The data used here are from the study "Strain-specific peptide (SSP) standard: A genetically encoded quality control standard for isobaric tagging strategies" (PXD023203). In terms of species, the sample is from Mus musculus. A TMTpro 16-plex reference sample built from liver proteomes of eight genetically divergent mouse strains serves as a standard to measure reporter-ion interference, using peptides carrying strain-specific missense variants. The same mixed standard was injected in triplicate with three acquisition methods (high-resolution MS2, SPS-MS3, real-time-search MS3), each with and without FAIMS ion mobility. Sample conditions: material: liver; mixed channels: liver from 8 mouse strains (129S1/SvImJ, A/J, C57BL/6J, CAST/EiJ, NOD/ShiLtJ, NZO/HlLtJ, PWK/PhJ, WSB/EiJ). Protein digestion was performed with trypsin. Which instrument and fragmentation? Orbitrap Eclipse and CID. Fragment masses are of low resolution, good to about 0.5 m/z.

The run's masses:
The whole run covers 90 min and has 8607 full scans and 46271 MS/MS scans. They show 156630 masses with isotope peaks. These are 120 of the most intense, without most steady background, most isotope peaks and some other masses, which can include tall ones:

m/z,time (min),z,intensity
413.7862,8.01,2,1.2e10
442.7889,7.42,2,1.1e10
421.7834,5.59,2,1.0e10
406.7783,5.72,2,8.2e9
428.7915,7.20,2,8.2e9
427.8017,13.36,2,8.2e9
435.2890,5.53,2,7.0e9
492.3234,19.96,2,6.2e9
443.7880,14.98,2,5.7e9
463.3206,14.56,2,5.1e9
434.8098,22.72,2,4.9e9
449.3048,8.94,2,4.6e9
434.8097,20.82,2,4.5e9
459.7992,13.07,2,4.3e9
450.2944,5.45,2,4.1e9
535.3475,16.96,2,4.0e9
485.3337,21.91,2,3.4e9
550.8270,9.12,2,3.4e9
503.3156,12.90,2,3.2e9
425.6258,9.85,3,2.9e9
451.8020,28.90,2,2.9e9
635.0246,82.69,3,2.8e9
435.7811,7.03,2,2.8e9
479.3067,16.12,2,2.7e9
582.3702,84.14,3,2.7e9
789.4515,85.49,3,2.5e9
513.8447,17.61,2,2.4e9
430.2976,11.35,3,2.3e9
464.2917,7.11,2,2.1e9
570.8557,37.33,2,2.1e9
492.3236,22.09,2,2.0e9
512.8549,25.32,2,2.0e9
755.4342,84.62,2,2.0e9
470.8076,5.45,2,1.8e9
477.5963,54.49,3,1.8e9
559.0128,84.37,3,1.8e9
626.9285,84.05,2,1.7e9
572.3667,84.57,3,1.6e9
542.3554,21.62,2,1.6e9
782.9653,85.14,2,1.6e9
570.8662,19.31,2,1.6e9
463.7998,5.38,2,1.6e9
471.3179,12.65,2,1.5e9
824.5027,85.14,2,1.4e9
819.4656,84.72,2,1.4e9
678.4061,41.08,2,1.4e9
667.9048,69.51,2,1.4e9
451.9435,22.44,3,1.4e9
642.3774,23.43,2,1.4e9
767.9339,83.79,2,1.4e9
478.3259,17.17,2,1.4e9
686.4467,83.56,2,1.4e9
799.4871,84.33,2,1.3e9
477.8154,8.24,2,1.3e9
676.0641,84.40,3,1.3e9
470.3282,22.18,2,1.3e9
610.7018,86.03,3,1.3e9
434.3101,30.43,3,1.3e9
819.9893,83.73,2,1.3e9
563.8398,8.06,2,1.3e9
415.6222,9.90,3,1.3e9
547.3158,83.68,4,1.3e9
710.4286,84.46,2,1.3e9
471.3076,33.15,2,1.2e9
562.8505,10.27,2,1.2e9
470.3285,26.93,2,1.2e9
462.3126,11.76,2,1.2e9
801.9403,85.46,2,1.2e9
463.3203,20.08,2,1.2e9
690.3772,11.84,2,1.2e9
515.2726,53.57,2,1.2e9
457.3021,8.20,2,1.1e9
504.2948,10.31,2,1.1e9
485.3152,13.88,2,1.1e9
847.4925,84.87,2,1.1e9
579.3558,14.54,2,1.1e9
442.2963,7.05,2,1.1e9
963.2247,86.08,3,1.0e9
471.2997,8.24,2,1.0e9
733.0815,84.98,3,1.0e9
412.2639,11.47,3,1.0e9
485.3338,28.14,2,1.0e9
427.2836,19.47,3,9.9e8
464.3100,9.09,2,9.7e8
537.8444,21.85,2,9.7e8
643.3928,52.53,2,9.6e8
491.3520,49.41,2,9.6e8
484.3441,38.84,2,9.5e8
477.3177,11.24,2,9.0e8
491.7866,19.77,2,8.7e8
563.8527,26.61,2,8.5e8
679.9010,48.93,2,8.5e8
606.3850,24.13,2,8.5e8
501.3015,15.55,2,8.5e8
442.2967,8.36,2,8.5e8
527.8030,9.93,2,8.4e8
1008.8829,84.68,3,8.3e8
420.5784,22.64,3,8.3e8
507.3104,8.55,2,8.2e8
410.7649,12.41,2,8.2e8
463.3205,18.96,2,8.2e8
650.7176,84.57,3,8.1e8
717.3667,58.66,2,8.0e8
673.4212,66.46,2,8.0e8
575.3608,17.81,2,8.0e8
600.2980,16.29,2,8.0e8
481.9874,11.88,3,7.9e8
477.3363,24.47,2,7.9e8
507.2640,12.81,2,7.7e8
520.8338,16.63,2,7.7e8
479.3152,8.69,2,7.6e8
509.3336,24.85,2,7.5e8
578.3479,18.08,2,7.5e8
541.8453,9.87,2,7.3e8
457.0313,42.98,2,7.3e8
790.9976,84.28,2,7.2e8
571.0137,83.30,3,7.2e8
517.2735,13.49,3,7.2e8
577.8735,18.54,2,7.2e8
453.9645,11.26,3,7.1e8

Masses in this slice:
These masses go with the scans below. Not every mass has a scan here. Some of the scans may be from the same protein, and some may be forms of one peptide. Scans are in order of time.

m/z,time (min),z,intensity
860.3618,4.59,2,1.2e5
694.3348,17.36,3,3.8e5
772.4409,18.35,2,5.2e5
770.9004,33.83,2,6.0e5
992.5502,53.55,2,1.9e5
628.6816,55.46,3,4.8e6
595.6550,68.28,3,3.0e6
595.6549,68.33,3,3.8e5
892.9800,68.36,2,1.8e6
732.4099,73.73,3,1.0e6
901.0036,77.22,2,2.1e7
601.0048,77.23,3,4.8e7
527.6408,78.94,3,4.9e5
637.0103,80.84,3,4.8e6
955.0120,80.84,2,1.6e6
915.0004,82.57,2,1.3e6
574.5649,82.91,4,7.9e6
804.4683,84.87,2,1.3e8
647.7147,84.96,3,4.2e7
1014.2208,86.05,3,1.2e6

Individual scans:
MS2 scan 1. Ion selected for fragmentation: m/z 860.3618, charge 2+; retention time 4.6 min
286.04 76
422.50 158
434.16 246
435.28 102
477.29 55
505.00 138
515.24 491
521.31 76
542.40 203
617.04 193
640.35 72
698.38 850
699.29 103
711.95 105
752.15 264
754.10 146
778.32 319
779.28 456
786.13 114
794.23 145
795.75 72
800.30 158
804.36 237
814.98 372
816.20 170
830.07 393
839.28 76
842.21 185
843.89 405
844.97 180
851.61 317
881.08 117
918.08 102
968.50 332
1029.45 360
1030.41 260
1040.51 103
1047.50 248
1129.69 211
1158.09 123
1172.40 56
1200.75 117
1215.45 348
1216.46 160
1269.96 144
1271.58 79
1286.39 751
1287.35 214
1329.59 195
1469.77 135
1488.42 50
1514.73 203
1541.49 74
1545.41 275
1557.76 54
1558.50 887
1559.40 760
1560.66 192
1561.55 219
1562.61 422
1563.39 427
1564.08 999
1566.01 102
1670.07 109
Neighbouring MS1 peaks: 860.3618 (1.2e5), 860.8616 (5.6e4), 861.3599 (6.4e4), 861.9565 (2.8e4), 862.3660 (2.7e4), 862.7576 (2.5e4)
Plausible peptides:
* [TMTpro]-EASC[Carbamidomethyl]SSNC[Carbamidomethyl]AGC[Carbamidomethyl]GR (0.99)
What each peak is: 434.16 b1, 477.29 a2, 505.00 b2, 752.15 b4, 794.23 y7, 839.28 b5, 851.61 p-H2O²⁺, 881.08 y8, 968.50 y9, 1040.51 b7, 1172.40 a8, 1215.45 y11, 1216.46 y11 13C, 1271.58 b9, 1286.39 y12, 1287.35 y12 13C, 1488.42 b11, 1545.41 b12

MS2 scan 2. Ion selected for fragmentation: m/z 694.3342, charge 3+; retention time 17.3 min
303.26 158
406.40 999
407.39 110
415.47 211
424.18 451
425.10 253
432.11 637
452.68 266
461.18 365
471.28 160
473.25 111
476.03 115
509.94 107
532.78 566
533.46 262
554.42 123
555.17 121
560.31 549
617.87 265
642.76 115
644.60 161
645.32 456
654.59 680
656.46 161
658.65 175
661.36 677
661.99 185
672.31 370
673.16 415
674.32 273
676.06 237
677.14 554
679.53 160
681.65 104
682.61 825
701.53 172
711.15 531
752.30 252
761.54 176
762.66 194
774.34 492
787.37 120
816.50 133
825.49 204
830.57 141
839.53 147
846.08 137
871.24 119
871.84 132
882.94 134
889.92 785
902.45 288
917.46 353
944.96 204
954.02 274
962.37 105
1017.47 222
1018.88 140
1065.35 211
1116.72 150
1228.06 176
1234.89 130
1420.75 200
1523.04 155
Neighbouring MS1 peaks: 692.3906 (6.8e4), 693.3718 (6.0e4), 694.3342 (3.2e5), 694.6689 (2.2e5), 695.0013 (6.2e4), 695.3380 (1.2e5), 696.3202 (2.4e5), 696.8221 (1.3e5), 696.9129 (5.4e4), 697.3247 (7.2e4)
Plausible peptides:
* [TMTpro]-TPSQEGC[Carbamidomethyl]QDLTQEQR (0.99)
What each peak is: 303.26 y2, 406.40 b1, 407.39 b1 13C, 432.11 y3, 532.78 b7²⁺, 560.31 y4, 617.87 y10²⁺, 645.32 b9-H2O²⁺, 654.59 b9²⁺, 661.36 y5, 682.61 y11²⁺, 711.15 b10²⁺, 761.54 b11²⁺, 774.34 y6, 816.50 b12-H2O²⁺, 825.49 b12²⁺, 889.92 b13²⁺, 944.96 b14-H2O²⁺, 954.02 b14²⁺, 1017.47 y8, 1420.75 b10

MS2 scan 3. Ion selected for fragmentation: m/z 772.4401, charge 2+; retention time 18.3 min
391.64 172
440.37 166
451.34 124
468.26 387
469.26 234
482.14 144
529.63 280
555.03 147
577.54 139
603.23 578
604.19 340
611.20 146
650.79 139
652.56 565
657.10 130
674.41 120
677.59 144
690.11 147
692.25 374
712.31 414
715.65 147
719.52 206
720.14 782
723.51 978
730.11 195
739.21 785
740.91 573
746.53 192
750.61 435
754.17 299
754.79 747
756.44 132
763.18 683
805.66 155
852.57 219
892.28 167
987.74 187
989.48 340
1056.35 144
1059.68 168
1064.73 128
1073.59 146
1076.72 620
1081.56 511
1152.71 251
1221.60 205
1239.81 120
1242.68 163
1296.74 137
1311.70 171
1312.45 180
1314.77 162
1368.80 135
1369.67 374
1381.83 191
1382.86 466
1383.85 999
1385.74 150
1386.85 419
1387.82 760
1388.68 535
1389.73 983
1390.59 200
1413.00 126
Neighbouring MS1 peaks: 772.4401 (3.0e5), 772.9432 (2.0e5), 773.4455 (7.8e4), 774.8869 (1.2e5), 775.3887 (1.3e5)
Plausible peptides:
* [TMTpro]-YSHLSSNK[TMTpro] (0.99)
What each peak is: 440.37 a1, 451.34 y1, 468.26 b1, 555.03 b2, 652.56 y3, 674.41 b3-H2O, 692.25 b3, 739.21 y4, 763.18 p-H2O²⁺, 852.57 y5, 892.28 b5, 989.48 y6, 1076.72 y7

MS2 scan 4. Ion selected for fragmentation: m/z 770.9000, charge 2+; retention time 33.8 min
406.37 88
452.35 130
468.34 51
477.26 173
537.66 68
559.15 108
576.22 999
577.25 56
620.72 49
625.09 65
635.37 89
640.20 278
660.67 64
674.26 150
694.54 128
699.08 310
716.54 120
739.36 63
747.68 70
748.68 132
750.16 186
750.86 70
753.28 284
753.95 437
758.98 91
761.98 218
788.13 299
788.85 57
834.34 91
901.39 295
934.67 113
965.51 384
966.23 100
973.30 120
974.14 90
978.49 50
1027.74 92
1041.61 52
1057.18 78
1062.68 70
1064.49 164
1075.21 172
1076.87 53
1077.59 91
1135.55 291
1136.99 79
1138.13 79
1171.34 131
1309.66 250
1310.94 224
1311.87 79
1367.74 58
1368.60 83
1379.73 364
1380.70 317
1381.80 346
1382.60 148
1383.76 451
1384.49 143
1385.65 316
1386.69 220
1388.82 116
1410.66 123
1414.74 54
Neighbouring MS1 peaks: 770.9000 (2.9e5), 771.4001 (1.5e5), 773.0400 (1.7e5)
Plausible peptides:
* [TMTpro]-TAYLPDNTEGR (0.99)
What each peak is: 406.37 b1, 477.26 b2, 559.15 y5-NH3 or y10-H2O²⁺, 576.22 y5, 577.25 y5 13C, 640.20 b3, 674.26 y6-NH3, 753.28 b4, 761.98 p-H2O²⁺, 901.39 y8, 965.51 b6, 1064.49 y9, 1135.55 y10, 1309.66 b9

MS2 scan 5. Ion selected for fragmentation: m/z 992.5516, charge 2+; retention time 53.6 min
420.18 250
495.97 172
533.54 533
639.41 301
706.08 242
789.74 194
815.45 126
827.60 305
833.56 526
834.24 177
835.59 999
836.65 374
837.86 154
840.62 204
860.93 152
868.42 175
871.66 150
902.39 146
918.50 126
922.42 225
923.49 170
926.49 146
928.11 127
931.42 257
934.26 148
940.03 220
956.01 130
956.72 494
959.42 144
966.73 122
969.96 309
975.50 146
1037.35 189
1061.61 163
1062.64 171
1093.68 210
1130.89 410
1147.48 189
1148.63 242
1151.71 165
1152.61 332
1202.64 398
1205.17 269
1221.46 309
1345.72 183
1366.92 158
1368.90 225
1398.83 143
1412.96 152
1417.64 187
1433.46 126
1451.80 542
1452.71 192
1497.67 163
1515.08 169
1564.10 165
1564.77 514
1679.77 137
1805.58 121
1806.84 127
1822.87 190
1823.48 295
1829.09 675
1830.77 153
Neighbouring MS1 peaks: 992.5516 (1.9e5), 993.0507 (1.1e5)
Plausible peptides: not identified

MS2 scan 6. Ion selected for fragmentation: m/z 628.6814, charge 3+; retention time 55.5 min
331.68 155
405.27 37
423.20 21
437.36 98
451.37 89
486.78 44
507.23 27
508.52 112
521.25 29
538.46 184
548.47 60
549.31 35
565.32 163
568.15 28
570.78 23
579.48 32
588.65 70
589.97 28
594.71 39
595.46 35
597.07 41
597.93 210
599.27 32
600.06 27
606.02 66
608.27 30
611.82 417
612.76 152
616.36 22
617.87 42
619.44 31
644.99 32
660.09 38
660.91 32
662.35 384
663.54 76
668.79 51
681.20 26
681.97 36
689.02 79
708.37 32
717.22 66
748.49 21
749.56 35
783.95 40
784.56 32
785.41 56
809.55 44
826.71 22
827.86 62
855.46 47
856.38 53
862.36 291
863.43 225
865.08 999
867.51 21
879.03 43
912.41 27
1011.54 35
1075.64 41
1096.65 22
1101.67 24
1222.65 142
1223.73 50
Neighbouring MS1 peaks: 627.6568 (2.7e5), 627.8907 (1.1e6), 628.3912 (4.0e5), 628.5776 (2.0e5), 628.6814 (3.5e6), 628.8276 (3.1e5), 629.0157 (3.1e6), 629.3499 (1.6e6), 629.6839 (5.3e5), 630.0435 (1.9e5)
Plausible peptides:
* [TMTpro]-REPGEVCFPGGK[TMTpro] (0.99)
What each peak is: 331.68 y4²⁺, 437.36 b5²⁺, 451.37 y1, 486.78 b6²⁺, 508.52 y2, 538.46 b7²⁺, 565.32 y3, 611.82 b8²⁺, 662.35 y4, 663.54 y4 13C, 689.02 b10²⁺, 809.55 y5, 855.46 b5-H2O, 912.41 y6, 1011.54 y7, 1075.64 b7, 1222.65 b8, 1223.73 b8 13C

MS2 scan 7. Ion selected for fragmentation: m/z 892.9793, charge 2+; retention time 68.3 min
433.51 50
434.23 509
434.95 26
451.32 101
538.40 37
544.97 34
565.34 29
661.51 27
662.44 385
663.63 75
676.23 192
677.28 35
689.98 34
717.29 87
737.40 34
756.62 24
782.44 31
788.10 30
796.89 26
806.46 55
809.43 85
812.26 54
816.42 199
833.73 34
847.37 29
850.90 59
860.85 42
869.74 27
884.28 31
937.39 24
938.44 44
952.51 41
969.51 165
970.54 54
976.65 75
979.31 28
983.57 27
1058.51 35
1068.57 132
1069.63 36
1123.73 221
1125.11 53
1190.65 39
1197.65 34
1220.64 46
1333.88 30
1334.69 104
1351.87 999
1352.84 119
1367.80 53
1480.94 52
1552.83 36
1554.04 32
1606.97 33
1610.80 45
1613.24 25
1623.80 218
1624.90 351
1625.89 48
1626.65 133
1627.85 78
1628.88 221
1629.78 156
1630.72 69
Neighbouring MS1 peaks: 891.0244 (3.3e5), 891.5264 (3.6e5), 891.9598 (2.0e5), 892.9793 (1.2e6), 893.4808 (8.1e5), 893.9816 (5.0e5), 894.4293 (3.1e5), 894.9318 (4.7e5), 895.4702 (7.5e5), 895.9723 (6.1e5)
Compared with scan 6, this peptide measures about 99.08 Da lighter. The peaks in common include scan 6's y1, y3, y4 and y5. Moved by the same mass: that scan's b8 to 1123.73 (b7 here).
Plausible peptides:
* [TMTpro]-EPGEVC[Carbamidomethyl]FPGGK[TMTpro] (0.99)
What each peak is: 434.23 b1, 451.32 y1, 565.34 y3, 662.44 y4, 663.63 y4 13C, 676.23 y10²⁺, 717.29 b4, 809.43 y5, 816.42 b5, 952.51 y6-NH3, 969.51 y6, 970.54 y6 13C, 1068.57 y7, 1069.63 y7 13C, 1123.73 b7, 1197.65 y8, 1220.64 b8, 1334.69 b10, 1351.87 y10, 1352.84 y10 13C

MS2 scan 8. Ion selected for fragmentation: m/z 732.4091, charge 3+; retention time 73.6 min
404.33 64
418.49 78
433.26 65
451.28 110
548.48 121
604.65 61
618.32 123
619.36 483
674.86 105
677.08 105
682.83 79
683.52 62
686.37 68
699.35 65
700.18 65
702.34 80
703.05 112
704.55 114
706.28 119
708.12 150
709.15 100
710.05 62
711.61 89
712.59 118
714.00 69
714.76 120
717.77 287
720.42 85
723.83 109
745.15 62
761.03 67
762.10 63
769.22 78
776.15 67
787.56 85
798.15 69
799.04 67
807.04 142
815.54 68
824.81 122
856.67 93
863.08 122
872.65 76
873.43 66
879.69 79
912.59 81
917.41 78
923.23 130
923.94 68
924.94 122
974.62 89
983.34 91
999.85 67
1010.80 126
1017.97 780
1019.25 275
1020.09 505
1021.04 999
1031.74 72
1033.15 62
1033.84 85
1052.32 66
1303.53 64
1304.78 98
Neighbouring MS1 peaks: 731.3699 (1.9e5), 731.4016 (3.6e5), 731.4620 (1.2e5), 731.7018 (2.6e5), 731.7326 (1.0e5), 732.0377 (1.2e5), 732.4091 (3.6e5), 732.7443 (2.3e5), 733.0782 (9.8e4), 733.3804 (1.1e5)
Plausible peptides:
* [TMTpro]-GAMIFYTSGTTGRPK[TMTpro] (0.99)
What each peak is: 433.26 b2, 451.28 y1, 548.48 y2, 704.55 y3, 717.77 b11²⁺, 815.54 b13-H2O²⁺, 824.81 b13²⁺, 1021.04 y7

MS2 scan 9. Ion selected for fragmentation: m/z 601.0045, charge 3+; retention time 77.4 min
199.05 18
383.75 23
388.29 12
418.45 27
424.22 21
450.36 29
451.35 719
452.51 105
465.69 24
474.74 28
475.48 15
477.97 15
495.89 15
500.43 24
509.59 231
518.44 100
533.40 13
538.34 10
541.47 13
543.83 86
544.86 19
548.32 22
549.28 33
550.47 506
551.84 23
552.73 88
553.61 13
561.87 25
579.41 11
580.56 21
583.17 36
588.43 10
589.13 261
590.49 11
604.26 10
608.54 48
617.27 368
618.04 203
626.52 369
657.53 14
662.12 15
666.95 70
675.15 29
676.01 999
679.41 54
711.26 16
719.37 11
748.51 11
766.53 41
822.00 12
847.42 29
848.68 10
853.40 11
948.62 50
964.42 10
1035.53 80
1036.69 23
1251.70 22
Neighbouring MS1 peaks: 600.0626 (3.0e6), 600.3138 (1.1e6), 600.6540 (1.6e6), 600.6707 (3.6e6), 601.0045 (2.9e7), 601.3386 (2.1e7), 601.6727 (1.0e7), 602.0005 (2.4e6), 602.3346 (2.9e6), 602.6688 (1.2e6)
Plausible peptides:
* [TMTpro]-LWDQTSSEVK[TMTpro] (0.99)
What each peak is: 383.75 y4²⁺, 451.35 y1, 452.51 y1 13C, 474.74 b5²⁺, 509.59 b6-H2O²⁺, 518.44 b6²⁺, 550.47 y2, 552.73 b7-H2O²⁺, 561.87 b7²⁺, 617.27 b8-H2O²⁺, 626.52 b8²⁺, 666.95 b9-H2O²⁺, 676.01 b9²⁺, 679.41 y3, 766.53 y4, 847.42 b4, 948.62 b5, 1035.53 b6, 1036.69 b6 13C, 1251.70 b8

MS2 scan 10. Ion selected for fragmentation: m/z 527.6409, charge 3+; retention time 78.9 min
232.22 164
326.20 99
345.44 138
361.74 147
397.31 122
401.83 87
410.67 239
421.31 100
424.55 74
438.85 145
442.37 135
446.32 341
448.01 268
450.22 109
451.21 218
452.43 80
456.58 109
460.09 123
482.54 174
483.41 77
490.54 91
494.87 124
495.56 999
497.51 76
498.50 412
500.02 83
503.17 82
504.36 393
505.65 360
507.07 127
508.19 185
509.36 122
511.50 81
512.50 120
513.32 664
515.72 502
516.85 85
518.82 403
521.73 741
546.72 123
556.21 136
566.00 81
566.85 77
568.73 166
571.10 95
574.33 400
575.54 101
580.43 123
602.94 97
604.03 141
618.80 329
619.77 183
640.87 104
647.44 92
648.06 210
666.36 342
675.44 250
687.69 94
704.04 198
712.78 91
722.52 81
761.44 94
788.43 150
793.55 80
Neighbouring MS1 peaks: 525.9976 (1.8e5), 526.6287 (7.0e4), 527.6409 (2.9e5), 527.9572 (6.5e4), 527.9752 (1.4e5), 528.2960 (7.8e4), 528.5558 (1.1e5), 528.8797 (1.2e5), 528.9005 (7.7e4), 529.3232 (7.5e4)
Plausible peptides:
* [TMTpro]-QFAAATIQTIGR (0.99)
What each peak is: 232.22 y2, 345.44 y3, 446.32 y4, 448.01 b6²⁺, 495.56 b7-H2O²⁺, 504.36 b7²⁺, 521.73 p-H2O³⁺, 574.33 y5, 580.43 b2, 618.80 b9²⁺, 666.36 b10-H2O²⁺, 675.44 b10²⁺, 704.04 b11²⁺, 722.52 b4, 788.43 y7, 793.55 b5

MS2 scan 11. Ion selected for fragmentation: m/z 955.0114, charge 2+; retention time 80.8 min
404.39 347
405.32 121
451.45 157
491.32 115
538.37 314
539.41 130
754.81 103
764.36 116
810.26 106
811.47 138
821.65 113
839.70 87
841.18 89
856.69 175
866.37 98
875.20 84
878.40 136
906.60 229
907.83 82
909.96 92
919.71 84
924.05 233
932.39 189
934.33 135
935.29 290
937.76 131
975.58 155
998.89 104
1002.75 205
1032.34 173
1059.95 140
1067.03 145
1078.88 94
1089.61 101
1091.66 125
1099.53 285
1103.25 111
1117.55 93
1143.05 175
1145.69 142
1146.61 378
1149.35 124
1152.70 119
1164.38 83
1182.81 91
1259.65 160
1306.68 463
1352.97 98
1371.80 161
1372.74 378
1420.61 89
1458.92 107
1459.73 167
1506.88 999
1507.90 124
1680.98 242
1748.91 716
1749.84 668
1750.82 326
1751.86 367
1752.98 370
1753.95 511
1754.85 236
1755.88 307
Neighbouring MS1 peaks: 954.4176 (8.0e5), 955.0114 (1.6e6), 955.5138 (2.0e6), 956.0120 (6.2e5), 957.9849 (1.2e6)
Plausible peptides:
* [TMTpro]-VSLC[Carbamidomethyl]GGGYC[Carbamidomethyl]ISK[TMTpro] (0.90)
What each peak is: 404.39 b1, 405.32 b1 13C, 451.45 y1, 491.32 b2, 538.37 y2, 539.41 y2 13C, 764.36 b4, 811.47 y4, 821.65 b5, 878.40 b6, 1145.69 y8, 1371.80 b10

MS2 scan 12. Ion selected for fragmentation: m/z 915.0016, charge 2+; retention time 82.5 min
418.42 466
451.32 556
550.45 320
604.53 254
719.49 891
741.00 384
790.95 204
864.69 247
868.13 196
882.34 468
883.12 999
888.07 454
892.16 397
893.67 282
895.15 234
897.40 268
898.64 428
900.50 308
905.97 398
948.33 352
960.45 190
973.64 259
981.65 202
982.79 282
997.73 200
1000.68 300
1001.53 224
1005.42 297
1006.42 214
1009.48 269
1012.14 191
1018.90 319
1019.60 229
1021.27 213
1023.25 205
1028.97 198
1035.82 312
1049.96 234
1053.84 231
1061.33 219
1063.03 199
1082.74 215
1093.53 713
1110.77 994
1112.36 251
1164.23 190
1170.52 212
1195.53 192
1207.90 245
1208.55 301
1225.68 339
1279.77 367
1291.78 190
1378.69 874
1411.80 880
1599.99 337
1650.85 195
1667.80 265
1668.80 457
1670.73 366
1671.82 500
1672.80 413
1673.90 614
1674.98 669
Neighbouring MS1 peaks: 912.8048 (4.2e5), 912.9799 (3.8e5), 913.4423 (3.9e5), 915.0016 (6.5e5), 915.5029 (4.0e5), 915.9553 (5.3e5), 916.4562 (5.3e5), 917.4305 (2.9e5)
Against scan 9, this peptide measures about 28.00 Da heavier. The peaks in common include scan 9's y1 and y2. Shifted by that mass: that scan's b8 to 1279.77.
Plausible peptides:
* [TMTpro]-LWDQTSS[Formyl]EVK[TMTpro] (0.70)
* [TMTpro]-LWDQTS[Formyl]SEVK[TMTpro] (0.15)
Too few site-determining ions to place the modification firmly.
What each peak is for the leading candidate: 418.42 b1, 451.32 y1, 550.45 y2, 604.53 b2, 719.49 b3, 905.97 p-H2O²⁺, 982.79 y6, 1110.77 y7, 1225.68 y8, 1279.77 b8, 1378.69 b9, 1411.80 y9

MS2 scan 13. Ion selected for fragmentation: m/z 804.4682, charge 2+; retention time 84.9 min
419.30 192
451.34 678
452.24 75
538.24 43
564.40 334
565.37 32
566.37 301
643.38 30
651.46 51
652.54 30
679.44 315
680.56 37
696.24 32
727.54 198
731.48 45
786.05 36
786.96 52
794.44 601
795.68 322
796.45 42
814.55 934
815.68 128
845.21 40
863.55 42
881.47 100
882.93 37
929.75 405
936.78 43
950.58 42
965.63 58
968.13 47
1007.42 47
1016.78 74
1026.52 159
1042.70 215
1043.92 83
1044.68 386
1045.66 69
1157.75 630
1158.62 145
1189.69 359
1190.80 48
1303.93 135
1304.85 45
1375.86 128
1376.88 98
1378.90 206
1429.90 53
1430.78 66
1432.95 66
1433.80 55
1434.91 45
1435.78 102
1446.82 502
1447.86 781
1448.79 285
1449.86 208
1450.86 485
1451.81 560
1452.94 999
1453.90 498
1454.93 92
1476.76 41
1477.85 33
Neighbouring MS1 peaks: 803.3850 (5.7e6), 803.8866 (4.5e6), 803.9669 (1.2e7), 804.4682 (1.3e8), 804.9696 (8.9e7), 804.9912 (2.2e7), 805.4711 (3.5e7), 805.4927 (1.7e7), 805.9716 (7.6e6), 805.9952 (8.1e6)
Plausible peptides:
* [TMTpro]-NFLDSYIK[TMTpro] (0.99)
What each peak is: 419.30 b1, 451.34 y1, 452.24 y1 13C, 538.24 a2, 564.40 y2, 565.37 y2 13C, 566.37 b2, 651.46 a3, 679.44 b3, 680.56 b3 13C, 727.54 y3, 794.44 b4, 814.55 y4, 815.68 y4 13C, 863.55 b5-H2O, 881.47 b5, 929.75 y5, 1026.52 b6-H2O, 1042.70 y6, 1044.68 b6, 1045.66 b6 13C, 1157.75 b7, 1158.62 b7 13C, 1189.69 y7, 1190.80 y7 13C

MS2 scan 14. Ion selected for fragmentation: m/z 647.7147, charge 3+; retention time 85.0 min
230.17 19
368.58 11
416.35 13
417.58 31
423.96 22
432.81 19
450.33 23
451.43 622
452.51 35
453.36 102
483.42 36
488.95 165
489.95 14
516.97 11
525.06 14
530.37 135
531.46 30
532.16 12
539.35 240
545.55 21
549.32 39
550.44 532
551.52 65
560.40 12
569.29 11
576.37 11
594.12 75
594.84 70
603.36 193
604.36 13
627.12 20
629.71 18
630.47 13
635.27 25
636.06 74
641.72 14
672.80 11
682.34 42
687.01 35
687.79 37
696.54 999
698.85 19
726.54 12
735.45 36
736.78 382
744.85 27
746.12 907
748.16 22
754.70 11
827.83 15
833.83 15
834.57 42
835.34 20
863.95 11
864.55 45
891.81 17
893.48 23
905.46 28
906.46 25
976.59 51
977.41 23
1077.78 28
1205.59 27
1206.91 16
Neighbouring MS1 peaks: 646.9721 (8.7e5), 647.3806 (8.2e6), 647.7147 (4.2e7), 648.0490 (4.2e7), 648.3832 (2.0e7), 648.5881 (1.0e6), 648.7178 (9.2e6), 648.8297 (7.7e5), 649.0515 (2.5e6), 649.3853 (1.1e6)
Plausible peptides:
* [TMTpro]-TESIVAATQWVK[TMTpro] (0.99)
What each peak is: 451.43 y1, 452.51 y1 13C, 453.36 b6²⁺, 483.42 y5²⁺, 488.95 b7²⁺, 530.37 b8-H2O²⁺, 539.35 b8²⁺, 545.55 y7-H2O²⁺, 550.44 y2, 551.52 y2 13C, 603.36 b9²⁺, 696.54 b10²⁺, 735.45 b4, 746.12 b11²⁺, 834.57 b5, 864.55 y4, 905.46 b6, 976.59 b7, 977.41 b7 13C, 1077.78 b8, 1205.59 b9

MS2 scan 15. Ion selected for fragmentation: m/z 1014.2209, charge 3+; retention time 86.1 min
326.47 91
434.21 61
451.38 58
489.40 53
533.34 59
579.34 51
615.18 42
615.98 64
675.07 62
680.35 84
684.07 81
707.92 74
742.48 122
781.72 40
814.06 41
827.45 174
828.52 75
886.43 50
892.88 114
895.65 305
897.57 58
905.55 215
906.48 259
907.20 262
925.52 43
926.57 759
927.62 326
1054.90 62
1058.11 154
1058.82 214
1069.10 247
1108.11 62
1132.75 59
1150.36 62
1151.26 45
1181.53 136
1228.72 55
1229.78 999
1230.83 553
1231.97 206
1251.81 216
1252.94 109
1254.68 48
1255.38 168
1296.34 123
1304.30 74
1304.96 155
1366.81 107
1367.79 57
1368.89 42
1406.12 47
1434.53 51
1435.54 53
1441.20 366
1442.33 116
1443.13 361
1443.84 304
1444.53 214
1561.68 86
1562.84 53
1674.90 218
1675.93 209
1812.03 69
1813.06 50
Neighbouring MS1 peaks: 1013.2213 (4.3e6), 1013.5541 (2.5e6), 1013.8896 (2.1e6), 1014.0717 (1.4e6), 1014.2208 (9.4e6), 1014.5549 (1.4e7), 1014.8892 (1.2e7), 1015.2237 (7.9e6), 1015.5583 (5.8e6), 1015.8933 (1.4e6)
Plausible peptides:
* [TMTpro]-EVFFVPLDYFLHPQVYYQK[TMTpro] (0.99)
What each peak is: 434.21 b1, 451.38 y1, 533.34 b2, 579.34 y2, 680.35 b3, 684.07 y8²⁺, 707.92 b9²⁺, 742.48 y3, 814.06 y10²⁺, 827.45 b4, 828.52 b4 13C, 895.65 y11²⁺, 897.57 b12-H2O²⁺, 905.55 y4, 906.48 b12²⁺, 926.57 b5, 927.62 b5 13C, 1058.11 y14²⁺, 1132.75 y6, 1150.36 b16²⁺, 1181.53 y16²⁺, 1229.78 y7, 1230.83 y7 13C, 1251.81 b8, 1252.94 b8 13C, 1254.68 y17²⁺, 1304.30 y18²⁺, 1366.81 y8, 1367.79 y8 13C, 1674.90 b11, 1675.93 b11 13C, 1812.03 b12, 1813.06 b12 13C

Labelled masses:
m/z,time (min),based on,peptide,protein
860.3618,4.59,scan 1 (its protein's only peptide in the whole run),[TMTpro]-EASC[Carbamidomethyl]SSNC[Carbamidomethyl]AGC[Carbamidomethyl]GR,Ablim1 (rests on one peptide)
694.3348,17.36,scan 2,[TMTpro]-TPSQEGC[Carbamidomethyl]QDLTQEQR,Pex1
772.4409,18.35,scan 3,[TMTpro]-YSHLSSNK[TMTpro],Nudt7
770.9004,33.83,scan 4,[TMTpro]-TAYLPDNTEGR,Dtx3l
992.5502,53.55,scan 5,no label,-
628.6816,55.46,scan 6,[TMTpro]-REPGEVCFPGGK[TMTpro],Nudt7
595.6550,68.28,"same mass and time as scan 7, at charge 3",[TMTpro]-EPGEVC[Carbamidomethyl]FPGGK[TMTpro],Nudt7
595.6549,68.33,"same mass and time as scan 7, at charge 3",[TMTpro]-EPGEVC[Carbamidomethyl]FPGGK[TMTpro],Nudt7
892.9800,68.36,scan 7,[TMTpro]-EPGEVC[Carbamidomethyl]FPGGK[TMTpro],Nudt7
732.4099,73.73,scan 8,[TMTpro]-GAMIFYTSGTTGRPK[TMTpro],Acsf3
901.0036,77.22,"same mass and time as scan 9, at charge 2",[TMTpro]-LWDQTSSEVK[TMTpro],Rdh7
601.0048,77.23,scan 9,[TMTpro]-LWDQTSSEVK[TMTpro],Rdh7
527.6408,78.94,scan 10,[TMTpro]-QFAAATIQTIGR,Ap3b1
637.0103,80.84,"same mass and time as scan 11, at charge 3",[TMTpro]-VSLC[Carbamidomethyl]GGGYC[Carbamidomethyl]ISK[TMTpro],Rdh7
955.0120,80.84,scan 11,[TMTpro]-VSLC[Carbamidomethyl]GGGYC[Carbamidomethyl]ISK[TMTpro],Rdh7
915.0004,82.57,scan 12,[TMTpro]-LWDQTSS[Formyl]EVK[TMTpro] (site uncertain),Rdh7
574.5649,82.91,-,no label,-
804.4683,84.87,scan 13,[TMTpro]-NFLDSYIK[TMTpro],Rdh7
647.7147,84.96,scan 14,[TMTpro]-TESIVAATQWVK[TMTpro],Rdh7 (or a close relative)
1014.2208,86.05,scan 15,[TMTpro]-EVFFVPLDYFLHPQVYYQK[TMTpro],Nudt7

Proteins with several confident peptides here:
- Scans 3, 6, 7 and 15: 4 peptides of Peroxisomal coenzyme A diphosphatase NUDT7 (Nudt7, Q99P30). These scans cover residues 32-39, 66-77 and 143-161 of its 236 residues.
- Scans 9, 11, 12, 13 and 14: 4 peptides of Retinol dehydrogenase 7 (Rdh7, O88451). These scans cover residues 87-98, 168-179, 225-234 and 240-247 of its 316 residues. 1 of the peptides could also come from a close relative.